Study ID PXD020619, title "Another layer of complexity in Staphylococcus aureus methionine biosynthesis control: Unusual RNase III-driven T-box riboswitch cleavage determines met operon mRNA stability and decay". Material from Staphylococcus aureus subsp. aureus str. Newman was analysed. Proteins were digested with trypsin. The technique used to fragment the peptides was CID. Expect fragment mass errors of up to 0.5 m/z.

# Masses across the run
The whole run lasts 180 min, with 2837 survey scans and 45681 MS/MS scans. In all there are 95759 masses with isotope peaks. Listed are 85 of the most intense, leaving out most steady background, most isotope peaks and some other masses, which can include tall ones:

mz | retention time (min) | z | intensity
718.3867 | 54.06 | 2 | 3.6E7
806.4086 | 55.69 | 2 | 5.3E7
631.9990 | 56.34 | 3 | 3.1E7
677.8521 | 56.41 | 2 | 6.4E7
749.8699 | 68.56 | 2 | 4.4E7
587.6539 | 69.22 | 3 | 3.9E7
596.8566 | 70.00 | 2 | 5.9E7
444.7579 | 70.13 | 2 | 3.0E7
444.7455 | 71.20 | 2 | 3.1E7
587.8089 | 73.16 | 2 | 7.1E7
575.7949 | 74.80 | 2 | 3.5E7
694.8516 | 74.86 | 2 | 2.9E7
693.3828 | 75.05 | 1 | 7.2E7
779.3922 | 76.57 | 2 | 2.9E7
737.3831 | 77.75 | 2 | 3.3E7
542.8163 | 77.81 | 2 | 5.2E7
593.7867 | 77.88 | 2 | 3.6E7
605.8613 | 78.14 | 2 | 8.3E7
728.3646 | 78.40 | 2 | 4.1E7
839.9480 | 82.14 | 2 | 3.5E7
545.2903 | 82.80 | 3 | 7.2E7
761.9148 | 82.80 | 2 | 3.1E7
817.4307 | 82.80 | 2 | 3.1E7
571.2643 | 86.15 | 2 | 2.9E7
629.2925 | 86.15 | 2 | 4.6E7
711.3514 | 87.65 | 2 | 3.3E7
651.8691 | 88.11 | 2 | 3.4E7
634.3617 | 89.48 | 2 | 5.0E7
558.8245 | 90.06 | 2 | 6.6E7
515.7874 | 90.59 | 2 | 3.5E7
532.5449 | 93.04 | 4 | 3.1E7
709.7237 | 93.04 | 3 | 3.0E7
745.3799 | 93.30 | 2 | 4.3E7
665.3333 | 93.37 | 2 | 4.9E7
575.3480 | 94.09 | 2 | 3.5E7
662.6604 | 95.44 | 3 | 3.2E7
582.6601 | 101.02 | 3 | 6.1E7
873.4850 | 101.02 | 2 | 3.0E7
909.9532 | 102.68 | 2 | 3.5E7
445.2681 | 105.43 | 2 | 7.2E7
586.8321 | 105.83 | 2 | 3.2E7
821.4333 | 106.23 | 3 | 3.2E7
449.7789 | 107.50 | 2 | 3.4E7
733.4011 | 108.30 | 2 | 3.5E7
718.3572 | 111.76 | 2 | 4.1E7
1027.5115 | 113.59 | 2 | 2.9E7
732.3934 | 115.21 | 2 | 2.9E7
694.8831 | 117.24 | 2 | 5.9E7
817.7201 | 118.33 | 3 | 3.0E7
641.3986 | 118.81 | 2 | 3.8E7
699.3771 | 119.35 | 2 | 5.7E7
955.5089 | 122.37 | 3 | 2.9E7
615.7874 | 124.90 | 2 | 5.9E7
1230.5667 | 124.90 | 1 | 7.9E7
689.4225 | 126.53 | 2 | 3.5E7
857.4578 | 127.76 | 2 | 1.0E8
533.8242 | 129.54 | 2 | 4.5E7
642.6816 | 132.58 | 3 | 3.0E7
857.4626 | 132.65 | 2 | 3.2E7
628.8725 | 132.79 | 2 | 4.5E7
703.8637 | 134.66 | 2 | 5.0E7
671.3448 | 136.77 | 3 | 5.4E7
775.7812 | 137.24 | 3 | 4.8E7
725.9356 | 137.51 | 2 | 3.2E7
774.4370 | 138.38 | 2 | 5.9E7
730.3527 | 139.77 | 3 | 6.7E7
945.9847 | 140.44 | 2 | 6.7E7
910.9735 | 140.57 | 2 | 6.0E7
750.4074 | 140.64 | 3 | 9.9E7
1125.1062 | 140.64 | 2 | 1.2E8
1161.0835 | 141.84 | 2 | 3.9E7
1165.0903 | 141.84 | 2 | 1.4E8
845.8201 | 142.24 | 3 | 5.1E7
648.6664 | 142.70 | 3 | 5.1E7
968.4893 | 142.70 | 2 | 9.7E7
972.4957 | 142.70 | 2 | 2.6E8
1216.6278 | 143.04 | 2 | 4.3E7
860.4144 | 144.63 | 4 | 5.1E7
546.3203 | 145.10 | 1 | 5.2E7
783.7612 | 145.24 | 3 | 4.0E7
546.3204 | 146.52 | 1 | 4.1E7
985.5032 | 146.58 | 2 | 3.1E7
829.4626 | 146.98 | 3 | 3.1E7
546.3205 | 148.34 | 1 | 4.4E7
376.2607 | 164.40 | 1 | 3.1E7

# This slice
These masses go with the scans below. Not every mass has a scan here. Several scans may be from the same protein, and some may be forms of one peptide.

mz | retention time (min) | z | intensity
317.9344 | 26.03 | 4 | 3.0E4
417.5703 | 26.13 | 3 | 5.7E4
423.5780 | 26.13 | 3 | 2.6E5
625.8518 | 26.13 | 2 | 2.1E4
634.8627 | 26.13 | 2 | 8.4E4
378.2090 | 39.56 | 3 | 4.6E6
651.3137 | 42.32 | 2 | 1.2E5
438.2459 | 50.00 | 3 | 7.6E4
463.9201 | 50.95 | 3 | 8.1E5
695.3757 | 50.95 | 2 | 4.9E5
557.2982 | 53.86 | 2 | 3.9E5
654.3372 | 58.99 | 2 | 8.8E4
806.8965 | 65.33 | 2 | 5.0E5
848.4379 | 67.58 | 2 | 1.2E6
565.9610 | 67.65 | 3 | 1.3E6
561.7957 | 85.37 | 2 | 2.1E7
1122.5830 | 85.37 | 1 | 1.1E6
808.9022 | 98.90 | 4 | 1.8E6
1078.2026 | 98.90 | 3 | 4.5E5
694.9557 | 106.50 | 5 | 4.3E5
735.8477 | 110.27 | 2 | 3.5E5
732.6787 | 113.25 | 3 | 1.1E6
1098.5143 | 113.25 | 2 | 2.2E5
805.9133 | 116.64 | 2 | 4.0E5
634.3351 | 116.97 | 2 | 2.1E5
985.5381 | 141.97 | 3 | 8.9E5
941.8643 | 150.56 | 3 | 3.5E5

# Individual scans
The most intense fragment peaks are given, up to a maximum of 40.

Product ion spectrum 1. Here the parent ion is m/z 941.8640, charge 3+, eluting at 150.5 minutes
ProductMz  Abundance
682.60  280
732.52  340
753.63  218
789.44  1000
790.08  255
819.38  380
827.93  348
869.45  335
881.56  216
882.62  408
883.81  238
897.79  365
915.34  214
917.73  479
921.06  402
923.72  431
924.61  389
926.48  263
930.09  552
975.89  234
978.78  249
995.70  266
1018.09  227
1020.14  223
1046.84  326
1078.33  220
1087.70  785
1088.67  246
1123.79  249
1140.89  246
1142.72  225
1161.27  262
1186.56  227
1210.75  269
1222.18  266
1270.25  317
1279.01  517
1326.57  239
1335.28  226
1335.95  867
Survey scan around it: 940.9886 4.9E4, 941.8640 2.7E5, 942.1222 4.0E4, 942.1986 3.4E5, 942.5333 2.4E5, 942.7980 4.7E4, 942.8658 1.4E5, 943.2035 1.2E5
Ion assignments:
y6+ 732.52
y7+ 789.44
y8+ 917.73
y10+ 1087.70
y11+ 1186.56
b15++ 819.38
b16++ 869.45
b17++ 897.79
b19++ 1018.09
b20++ 1046.84
b22++ 1140.89
b23++ 1222.18
b24++ 1279.01
b25++ 1335.28
b25-H2O++ 1326.57
y10+ 13C 1088.67
Rank 1: ALDK[+8.0142]DIVGSIEFLEVVGLQGSTYLLK[+8.0142], 0.90
Protein: Conserved virulence factor B (cvfB, Q99U93)

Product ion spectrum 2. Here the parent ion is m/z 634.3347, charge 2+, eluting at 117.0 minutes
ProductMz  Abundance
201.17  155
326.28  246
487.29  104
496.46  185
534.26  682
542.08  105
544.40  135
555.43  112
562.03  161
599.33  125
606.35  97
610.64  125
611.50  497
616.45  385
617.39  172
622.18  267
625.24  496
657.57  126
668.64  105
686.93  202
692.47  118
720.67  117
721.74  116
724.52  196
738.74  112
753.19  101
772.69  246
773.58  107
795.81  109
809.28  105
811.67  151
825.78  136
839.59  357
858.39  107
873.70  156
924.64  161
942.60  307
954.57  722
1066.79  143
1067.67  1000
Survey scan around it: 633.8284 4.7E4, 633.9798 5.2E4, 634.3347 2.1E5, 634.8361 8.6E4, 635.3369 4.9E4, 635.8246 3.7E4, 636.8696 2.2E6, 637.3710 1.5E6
Ion assignments:
y3+ 326.28
y5+ 496.46
y6+ 611.50
y7+ 724.52
y8+ 839.59
y9+ 954.57
y10+ 1067.67
y10++ 534.26
b2+ 201.17
b5+ 544.40
b6+ 657.57
b9+ 942.60
b9-H2O+ 924.64
precursor-H2O++ 625.24
Rank 1: SILDDIDGIGNK[+8.0142], 0.99
Protein: UvrABC system protein C (uvrC, A6QG48)

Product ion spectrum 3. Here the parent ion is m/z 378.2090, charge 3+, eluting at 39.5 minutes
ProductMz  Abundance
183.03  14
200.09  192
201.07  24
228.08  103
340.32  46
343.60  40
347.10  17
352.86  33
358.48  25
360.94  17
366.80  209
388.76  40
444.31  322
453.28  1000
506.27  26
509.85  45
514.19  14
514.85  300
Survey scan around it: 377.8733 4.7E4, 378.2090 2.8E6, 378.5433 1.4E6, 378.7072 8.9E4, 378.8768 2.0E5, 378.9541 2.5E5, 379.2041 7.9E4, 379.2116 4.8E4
Ion assignments:
y4+ 506.27
y7++ 388.76
y8++ 453.28
y9++ 509.85
b2+ 228.08
y8-H2O++ 444.31
a2+ 200.09
Rank 1: NIENGVAHIR[+10.0083], 0.80
Protein: Small ribosomal subunit protein uS11 (rpsK, A6QJ67), if the peptide is right

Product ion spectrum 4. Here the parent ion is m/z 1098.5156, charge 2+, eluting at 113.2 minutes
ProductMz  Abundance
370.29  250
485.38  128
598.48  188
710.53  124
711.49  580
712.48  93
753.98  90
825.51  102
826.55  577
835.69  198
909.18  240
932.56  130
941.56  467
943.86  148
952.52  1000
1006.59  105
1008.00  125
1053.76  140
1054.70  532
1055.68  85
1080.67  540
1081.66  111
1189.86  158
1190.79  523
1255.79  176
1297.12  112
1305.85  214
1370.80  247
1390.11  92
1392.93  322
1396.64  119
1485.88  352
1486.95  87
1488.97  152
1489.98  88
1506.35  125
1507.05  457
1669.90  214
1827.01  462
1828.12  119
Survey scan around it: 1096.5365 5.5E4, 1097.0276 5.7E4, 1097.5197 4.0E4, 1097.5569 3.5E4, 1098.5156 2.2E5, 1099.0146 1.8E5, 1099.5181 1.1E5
Ion assignments:
y3+ 370.29
y4+ 485.38
y5+ 598.48
y6+ 711.49
y7+ 826.55
y8+ 941.56
y9+ 1054.70
y10+ 1190.79
y11+ 1305.85
y12+ 1392.93
y13+ 1507.05
y13++ 753.98
y14+ 1669.90
y14++ 835.69
y15++ 909.18
y16++ 952.52
b8+ 1006.59
b10+ 1255.79
b11+ 1370.80
b12+ 1485.88
b15+ 1827.01
y13-H2O+ 1488.97
y6+ 13C 712.48
y9+ 13C 1055.68
b12+ 13C 1486.95
y13-H2O+ 13C 1489.98
b15+ 13C 1828.12
Rank 1: YESFYNSDK[+8.0142]LDDILDQGR[+10.0083], 0.99
Protein: Tryptophan--tRNA ligase (trpS, P67592)

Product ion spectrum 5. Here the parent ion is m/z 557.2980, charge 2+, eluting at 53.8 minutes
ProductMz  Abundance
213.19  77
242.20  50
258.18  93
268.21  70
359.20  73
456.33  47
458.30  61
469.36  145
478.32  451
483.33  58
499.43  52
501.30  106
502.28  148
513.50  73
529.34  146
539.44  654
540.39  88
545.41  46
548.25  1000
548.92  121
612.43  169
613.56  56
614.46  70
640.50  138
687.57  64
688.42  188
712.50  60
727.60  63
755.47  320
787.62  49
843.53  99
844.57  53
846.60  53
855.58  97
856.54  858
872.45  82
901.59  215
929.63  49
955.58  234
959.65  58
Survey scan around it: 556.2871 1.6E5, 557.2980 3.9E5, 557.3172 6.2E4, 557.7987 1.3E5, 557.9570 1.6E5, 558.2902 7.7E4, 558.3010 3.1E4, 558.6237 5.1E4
Ion assignments:
y2+ 268.21
y6+ 640.50
y7+ 755.47
y8+ 856.54
y9+ 955.58
y9++ 478.32
b3+ 258.18
b4+ 359.20
b10+ 959.65
y9-H2O++ 469.36
b5-H2O+ 456.33
precursor-H2O++ 548.25
Rank 1: SAVTDSDGIIK[+8.0142], 0.99
Protein: Tryptophan--tRNA ligase (trpS, P67592)

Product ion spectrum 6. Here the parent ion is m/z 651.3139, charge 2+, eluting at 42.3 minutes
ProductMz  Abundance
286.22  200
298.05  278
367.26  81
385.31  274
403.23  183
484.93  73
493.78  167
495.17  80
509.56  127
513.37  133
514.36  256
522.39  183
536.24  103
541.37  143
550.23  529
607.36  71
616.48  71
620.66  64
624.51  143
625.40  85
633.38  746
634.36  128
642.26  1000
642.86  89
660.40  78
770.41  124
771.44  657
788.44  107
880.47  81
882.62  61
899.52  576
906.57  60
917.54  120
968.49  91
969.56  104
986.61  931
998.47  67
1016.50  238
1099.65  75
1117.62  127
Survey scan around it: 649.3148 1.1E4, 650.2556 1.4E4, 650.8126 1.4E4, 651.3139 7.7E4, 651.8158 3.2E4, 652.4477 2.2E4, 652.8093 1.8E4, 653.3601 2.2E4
Ion assignments:
y2+ 286.22
y3+ 385.31
y4+ 514.36
y6+ 771.44
y7+ 899.52
y8+ 986.61
y8++ 493.78
y9++ 550.23
b4+ 403.23
b6+ 660.40
b7+ 788.44
b8+ 917.54
b9+ 1016.50
b10+ 1117.62
y3-H2O+ 367.26
y7-NH3+ 882.62
y8-H2O+ 968.49
y8-NH3+ 969.56
y8-H2O++ 484.93
y9-H2O++ 541.37
b5-H2O+ 513.37
b7-H2O+ 770.41
b9-H2O+ 998.47
Rank 1: DSLSQEQEVTR[+10.0083], 0.99
Protein: Bacterial non-heme ferritin (ftnA, Q99SZ3)

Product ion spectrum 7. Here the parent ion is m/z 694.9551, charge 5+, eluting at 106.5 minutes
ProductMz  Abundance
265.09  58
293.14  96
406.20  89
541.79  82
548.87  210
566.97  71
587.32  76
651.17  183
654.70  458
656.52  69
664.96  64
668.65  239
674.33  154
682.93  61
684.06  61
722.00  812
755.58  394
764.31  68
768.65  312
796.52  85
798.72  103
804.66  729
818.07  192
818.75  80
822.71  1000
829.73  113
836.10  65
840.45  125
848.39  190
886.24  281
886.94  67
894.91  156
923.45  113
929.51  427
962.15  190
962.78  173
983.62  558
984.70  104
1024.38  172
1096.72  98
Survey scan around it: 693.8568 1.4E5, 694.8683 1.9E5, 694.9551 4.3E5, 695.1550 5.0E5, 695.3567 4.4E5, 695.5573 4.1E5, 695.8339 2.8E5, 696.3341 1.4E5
Ion assignments:
y16+++ 656.52
y18+++ 722.00
y19+++ 755.58
y20+++ 804.66
y21+++ 848.39
y22+++ 886.24
b6+ 587.32
b9+ 929.51
y6-NH3+ 764.31
Rank 1: LASESVVENMFTPVHDDNLK[+8.0142]NEVIEAK[+8.0142]PYR[+10.0083], 0.65
Protein: Conserved virulence factor B (cvfB, Q99U93), if the peptide is right

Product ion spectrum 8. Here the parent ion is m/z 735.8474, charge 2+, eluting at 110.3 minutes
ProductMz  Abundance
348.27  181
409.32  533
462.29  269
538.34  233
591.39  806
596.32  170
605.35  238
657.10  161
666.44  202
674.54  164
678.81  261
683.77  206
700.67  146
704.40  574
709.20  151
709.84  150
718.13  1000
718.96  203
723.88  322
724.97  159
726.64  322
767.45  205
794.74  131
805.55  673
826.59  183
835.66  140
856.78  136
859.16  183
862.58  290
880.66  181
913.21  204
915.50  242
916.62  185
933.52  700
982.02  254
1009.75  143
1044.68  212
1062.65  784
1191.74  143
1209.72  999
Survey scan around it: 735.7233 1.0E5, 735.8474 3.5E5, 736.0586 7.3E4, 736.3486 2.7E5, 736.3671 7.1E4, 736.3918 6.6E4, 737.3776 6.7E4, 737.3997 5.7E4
Ion assignments:
y2+ 348.27
y3+ 462.29
y4+ 591.39
y5+ 704.40
y6+ 805.55
y7+ 933.52
y8+ 1062.65
y9+ 1209.72
y9++ 605.35
b3+ 409.32
b4+ 538.34
b5+ 666.44
b6+ 767.45
b7+ 880.66
y8-H2O+ 1044.68
y9-H2O+ 1191.74
b7-H2O+ 862.58
precursor-H2O++ 726.64
Rank 1: NFFEQTLENYR[+10.0083], 0.99
Protein: 3'-5' exonuclease DinG (dinG, Q99U34)

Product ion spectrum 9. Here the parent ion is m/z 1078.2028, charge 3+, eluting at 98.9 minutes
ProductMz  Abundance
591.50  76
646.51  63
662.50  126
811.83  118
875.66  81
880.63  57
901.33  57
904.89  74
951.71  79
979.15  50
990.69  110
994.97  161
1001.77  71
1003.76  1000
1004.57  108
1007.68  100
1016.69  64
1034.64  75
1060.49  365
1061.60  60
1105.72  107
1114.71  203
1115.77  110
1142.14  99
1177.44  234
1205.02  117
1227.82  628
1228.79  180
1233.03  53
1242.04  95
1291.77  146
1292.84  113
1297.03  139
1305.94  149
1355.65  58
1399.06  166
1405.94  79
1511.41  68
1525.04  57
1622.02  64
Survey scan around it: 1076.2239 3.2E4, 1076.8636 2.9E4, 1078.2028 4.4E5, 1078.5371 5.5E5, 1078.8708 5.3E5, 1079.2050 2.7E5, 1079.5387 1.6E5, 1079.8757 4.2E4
Ion assignments:
y5+ 591.50
y6+ 662.50
y8+ 875.66
y9+ 990.69
y10+ 1105.72
y12+ 1291.77
y12++ 646.51
y15+ 1622.02
y15++ 811.83
y17++ 904.89
y19++ 1003.76
y20++ 1060.49
y22++ 1177.44
y23++ 1242.04
y24++ 1305.94
y25++ 1355.65
y26++ 1399.06
y28+++ 1007.68
b8+ 880.63
b9+ 951.71
b10+ 1114.71
b11+ 1227.82
b29++ 1525.04
b10+ 13C 1115.77
b11+ 13C 1228.79
y12+ 13C 1292.84
Rank 1: IVSHSVQEAYLPTGEGC[+57.0215]LSVDDNVAGLVHR[+10.0083], 0.99
Protein: Peptide deformylase (def, P68826)

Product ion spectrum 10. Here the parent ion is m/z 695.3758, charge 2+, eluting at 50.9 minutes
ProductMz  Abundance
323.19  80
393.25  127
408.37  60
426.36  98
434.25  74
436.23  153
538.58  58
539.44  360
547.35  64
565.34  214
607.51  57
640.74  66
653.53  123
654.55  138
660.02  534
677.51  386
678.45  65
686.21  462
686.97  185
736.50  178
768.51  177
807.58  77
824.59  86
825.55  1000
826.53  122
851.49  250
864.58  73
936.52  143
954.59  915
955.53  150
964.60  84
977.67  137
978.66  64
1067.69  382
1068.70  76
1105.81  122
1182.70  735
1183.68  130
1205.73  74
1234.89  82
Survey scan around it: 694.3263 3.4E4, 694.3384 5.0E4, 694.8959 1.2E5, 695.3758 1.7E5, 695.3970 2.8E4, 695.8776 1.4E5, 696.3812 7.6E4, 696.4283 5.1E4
Ion assignments:
y3+ 426.36
y4+ 539.44
y5+ 654.55
y6+ 768.51
y7+ 825.55
y8+ 954.59
y9+ 1067.69
y10+ 1182.70
y11++ 660.02
b3+ 323.19
b4+ 436.23
b5+ 565.34
b7+ 736.50
b8+ 851.49
b9+ 964.60
b11+ 1205.73
y7-H2O+ 807.58
y8-H2O+ 936.52
b5-H2O+ 547.35
precursor-H2O++ 686.21
y7+ 13C 826.53
y8+ 13C 955.53
y9+ 13C 1068.70
y10+ 13C 1183.68
Rank 1: AK[+8.0142]DIEGNDIQLR[+10.0083], 0.99
Protein: Peptide deformylase (def, P68826)

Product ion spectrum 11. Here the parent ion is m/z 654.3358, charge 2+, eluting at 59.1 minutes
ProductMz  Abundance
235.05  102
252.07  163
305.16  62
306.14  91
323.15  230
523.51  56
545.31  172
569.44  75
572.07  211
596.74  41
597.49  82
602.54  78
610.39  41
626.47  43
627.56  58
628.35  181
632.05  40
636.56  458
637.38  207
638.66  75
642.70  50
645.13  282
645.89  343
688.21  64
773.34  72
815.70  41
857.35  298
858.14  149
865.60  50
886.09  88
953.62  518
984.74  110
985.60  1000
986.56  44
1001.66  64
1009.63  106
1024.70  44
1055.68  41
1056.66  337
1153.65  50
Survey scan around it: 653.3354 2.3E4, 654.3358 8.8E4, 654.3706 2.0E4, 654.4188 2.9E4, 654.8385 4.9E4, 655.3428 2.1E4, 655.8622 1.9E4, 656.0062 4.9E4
Ion assignments:
y5+ 628.35
y8+ 985.60
y9+ 1056.66
y10++ 597.49
b2+ 252.07
b3+ 323.15
b9+ 1024.70
b10+ 1153.65
y5-H2O+ 610.39
b2-NH3+ 235.05
b3-H2O+ 305.16
b3-NH3+ 306.14
precursor-H2O++ 645.13
y8+ 13C 986.56
Rank 1: NHAPFIC[+57.0215]AIEK[+8.0142], 0.99
Protein: Uncharacterized protein (NWMN_1654, A0A0H3K942)

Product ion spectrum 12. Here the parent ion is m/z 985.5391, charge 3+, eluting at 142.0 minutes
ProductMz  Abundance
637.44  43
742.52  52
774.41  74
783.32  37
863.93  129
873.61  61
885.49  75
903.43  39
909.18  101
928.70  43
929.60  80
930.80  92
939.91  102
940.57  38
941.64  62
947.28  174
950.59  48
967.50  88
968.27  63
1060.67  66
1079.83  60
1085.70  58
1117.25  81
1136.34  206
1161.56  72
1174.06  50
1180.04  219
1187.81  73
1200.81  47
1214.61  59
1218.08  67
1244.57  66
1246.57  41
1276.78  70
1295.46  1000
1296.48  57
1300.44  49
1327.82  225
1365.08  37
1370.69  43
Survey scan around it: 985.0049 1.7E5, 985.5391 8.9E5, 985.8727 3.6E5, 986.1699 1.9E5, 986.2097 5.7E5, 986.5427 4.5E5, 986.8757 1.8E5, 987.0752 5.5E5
Ion assignments:
y8+ 929.60
y9+ 1060.67
y11+ 1276.78
y24++ 1295.46
y24+++ 863.93
y25+++ 909.18
y26+++ 947.28
Rank 1: DNK[+8.0142]PGITNLISIYAGLTDMPIK[+8.0142]DIEAK[+8.0142], 0.99
Protein: Tryptophan--tRNA ligase (trpS, P67592)

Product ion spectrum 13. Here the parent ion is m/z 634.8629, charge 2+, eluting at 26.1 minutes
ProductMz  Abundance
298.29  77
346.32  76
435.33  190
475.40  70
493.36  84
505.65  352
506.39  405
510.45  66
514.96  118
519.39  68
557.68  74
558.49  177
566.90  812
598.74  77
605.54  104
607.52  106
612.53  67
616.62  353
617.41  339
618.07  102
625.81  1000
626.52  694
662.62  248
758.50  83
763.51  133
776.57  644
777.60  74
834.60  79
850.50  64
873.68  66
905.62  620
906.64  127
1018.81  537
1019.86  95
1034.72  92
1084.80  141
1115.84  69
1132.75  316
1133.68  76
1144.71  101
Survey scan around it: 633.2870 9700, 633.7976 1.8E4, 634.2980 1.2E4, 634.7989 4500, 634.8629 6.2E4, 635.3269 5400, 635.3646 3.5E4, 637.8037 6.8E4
Ion assignments:
y2+ 298.29
y3+ 435.33
y4+ 506.39
y5+ 605.54
y6+ 662.62
y7+ 776.57
y8+ 905.62
y9+ 1018.81
y10+ 1132.75
y10++ 566.90
b4+ 493.36
b5+ 607.52
b7+ 763.51
b8+ 834.60
b10+ 1084.80
y10-NH3+ 1115.84
b3-H2O+ 346.32
b4-H2O+ 475.40
precursor-H2O++ 625.81
y7+ 13C 777.60
y8+ 13C 906.64
y9+ 13C 1019.86
y10+ 13C 1133.68
Rank 1: K[+8.0142]NIENGVAHIR[+10.0083], 0.99
Protein: Small ribosomal subunit protein uS11 (rpsK, A6QJ67)

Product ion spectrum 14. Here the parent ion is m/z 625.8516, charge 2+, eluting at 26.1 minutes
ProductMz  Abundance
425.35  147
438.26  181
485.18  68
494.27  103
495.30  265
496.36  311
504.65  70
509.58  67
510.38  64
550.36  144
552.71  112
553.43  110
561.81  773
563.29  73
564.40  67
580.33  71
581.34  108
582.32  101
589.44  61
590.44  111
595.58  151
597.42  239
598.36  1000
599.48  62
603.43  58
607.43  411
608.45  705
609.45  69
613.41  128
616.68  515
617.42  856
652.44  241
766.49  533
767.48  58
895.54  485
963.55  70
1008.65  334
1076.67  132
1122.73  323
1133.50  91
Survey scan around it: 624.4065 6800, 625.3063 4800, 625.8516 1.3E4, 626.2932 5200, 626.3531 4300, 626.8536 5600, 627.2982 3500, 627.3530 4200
Ion assignments:
y3+ 425.35
y4+ 496.36
y5+ 595.58
y6+ 652.44
y7+ 766.49
y8+ 895.54
y9+ 1008.65
y10+ 1122.73
y10++ 561.81
b9+ 963.55
b10+ 1076.67
b5-H2O+ 581.34
precursor-H2O++ 616.68
y7+ 13C 767.48
Rank 1: KNIENGVAHIR, 0.99
Protein: Small ribosomal subunit protein uS11 (rpsK, A6QJ67)

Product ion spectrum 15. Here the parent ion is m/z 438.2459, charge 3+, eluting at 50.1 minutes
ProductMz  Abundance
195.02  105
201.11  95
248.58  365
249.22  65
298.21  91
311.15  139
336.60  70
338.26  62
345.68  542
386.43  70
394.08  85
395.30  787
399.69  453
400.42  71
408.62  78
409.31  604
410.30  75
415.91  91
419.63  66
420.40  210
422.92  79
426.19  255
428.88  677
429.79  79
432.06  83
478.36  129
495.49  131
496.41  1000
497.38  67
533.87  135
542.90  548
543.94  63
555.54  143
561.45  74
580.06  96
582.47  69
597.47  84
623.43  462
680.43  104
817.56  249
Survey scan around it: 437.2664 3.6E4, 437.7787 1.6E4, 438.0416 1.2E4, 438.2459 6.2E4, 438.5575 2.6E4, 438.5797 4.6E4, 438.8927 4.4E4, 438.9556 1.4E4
Ion assignments:
y2+ 298.21
y4+ 496.41
y6++ 345.68
y9++ 542.90
b5+ 623.43
b6+ 680.43
b7+ 817.56
b7++ 409.31
y4-H2O+ 478.36
y9-H2O++ 533.87
a2+ 201.11
y4+ 13C 497.38
Rank 1: DIIR[+10.0083]DGHPTLR[+10.0083], 0.98
Protein: Peptide deformylase (def, P68826)

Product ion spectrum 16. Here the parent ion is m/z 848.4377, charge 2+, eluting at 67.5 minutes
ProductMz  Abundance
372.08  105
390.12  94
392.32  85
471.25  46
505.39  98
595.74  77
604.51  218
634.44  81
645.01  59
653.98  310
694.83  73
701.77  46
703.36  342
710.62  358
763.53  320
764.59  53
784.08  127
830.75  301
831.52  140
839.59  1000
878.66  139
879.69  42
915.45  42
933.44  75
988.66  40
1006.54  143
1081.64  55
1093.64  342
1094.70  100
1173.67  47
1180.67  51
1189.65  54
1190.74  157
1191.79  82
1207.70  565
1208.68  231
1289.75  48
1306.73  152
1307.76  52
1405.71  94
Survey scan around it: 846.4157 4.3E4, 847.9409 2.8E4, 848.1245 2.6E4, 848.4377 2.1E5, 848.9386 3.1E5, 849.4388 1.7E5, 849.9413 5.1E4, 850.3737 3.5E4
Ion assignments:
y3+ 392.32
y4+ 505.39
y5+ 634.44
y6+ 763.53
y7+ 878.66
y8+ 1006.54
y9+ 1093.64
y10+ 1207.70
y10++ 604.51
y11+ 1306.73
y11++ 653.98
y12++ 710.62
y13++ 784.08
b3+ 390.12
b8+ 933.44
y8-H2O+ 988.66
y10-H2O+ 1189.65
y11-NH3+ 1289.75
y11-H2O++ 645.01
b4-H2O+ 471.25
b8-H2O+ 915.45
b10-H2O+ 1173.67
precursor-H2O++ 839.59
y6+ 13C 764.59
y7+ 13C 879.69
y9+ 13C 1094.70
y10+ 13C 1208.68
y11+ 13C 1307.76
Rank 1: EFLVNSQDEEIAK[+8.0142]R[+10.0083], 0.99
Protein: Peptide deformylase (def, P68826)

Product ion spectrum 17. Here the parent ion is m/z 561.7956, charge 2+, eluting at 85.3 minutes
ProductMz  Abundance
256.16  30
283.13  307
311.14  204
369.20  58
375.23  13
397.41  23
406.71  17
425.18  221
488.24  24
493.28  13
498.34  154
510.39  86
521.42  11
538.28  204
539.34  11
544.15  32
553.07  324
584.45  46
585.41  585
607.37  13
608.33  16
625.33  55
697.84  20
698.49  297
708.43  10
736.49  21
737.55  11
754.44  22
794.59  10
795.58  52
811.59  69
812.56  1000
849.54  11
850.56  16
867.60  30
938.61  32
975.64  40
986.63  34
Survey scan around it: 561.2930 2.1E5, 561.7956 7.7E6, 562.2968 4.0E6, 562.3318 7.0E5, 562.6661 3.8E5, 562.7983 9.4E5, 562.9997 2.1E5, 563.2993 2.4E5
Ion assignments:
y2+ 256.16
y3+ 369.20
y4+ 498.34
y5+ 585.41
y6+ 698.49
y7+ 812.56
y8+ 975.64
y8++ 488.24
b2+ 311.14
b3+ 425.18
b4+ 538.28
b5+ 625.33
b6+ 754.44
b7+ 867.60
b8+ 938.61
y7-NH3+ 795.58
b6-H2O+ 736.49
a2+ 283.13
a3+ 397.41
a4+ 510.39
precursor-H2O++ 553.07
b4+ 13C 539.34
b6-H2O+ 13C 737.55
Rank 1: FYNLSEIAR[+10.0083], 0.99
Protein: Bacterial non-heme ferritin (ftnA, Q99SZ3)

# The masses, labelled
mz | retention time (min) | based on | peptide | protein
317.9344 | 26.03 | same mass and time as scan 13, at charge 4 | K[+8.0142]NIENGVAHIR[+10.0083] | rpsK
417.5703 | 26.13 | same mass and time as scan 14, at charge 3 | KNIENGVAHIR | rpsK
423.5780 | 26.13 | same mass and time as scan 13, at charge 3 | K[+8.0142]NIENGVAHIR[+10.0083] | rpsK
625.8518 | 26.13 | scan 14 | KNIENGVAHIR | rpsK
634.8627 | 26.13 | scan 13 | K[+8.0142]NIENGVAHIR[+10.0083] | rpsK
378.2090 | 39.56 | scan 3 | NIENGVAHIR[+10.0083] (uncertain) | rpsK, if the peptide is right
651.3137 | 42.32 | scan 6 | DSLSQEQEVTR[+10.0083] | ftnA
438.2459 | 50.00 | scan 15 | DIIR[+10.0083]DGHPTLR[+10.0083] | def
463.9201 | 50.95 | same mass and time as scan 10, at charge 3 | AK[+8.0142]DIEGNDIQLR[+10.0083] | def
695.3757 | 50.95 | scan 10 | AK[+8.0142]DIEGNDIQLR[+10.0083] | def
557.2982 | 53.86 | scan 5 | SAVTDSDGIIK[+8.0142] | trpS
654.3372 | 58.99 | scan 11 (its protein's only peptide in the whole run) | NHAPFIC[+57.0215]AIEK[+8.0142] | Uncharacterized protein (A0A0H3K942) (rests on one peptide)
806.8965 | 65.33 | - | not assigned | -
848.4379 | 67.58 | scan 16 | EFLVNSQDEEIAK[+8.0142]R[+10.0083] | def
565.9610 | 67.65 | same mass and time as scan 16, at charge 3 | EFLVNSQDEEIAK[+8.0142]R[+10.0083] | def
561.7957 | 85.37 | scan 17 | FYNLSEIAR[+10.0083] | ftnA
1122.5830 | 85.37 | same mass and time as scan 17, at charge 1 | FYNLSEIAR[+10.0083] | ftnA
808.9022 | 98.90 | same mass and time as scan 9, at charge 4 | IVSHSVQEAYLPTGEGC[+57.0215]LSVDDNVAGLVHR[+10.0083] | def
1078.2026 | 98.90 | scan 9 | IVSHSVQEAYLPTGEGC[+57.0215]LSVDDNVAGLVHR[+10.0083] | def
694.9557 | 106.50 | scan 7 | LASESVVENMFTPVHDDNLK[+8.0142]NEVIEAK[+8.0142]PYR[+10.0083] (uncertain) | cvfB, if the peptide is right
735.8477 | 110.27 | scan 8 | NFFEQTLENYR[+10.0083] | dinG
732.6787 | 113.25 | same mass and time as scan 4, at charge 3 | YESFYNSDK[+8.0142]LDDILDQGR[+10.0083] | trpS
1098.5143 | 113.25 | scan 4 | YESFYNSDK[+8.0142]LDDILDQGR[+10.0083] | trpS
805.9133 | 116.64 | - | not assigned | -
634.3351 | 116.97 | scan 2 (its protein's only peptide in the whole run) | SILDDIDGIGNK[+8.0142] | uvrC (rests on one peptide)
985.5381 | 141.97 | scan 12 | DNK[+8.0142]PGITNLISIYAGLTDMPIK[+8.0142]DIEAK[+8.0142] | trpS
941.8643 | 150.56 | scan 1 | ALDK[+8.0142]DIVGSIEFLEVVGLQGSTYLLK[+8.0142] | cvfB

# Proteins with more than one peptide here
- Scans 4, 5 and 12: 3 peptides of Tryptophan--tRNA ligase (trpS, P67592). These scans cover residues 220-230, 234-260 and 288-305 of its 329 residues.
- Scans 6 and 17: 2 peptides of Bacterial non-heme ferritin (ftnA, Q99SZ3). These scans cover residues 89-99 and 101-109 of its 166 residues.
- Scans 9, 10, 15 and 16: 4 peptides of Peptide deformylase (def, P68826). These scans cover residues 6-16, 39-52, 95-124 and 132-143 of its 183 residues.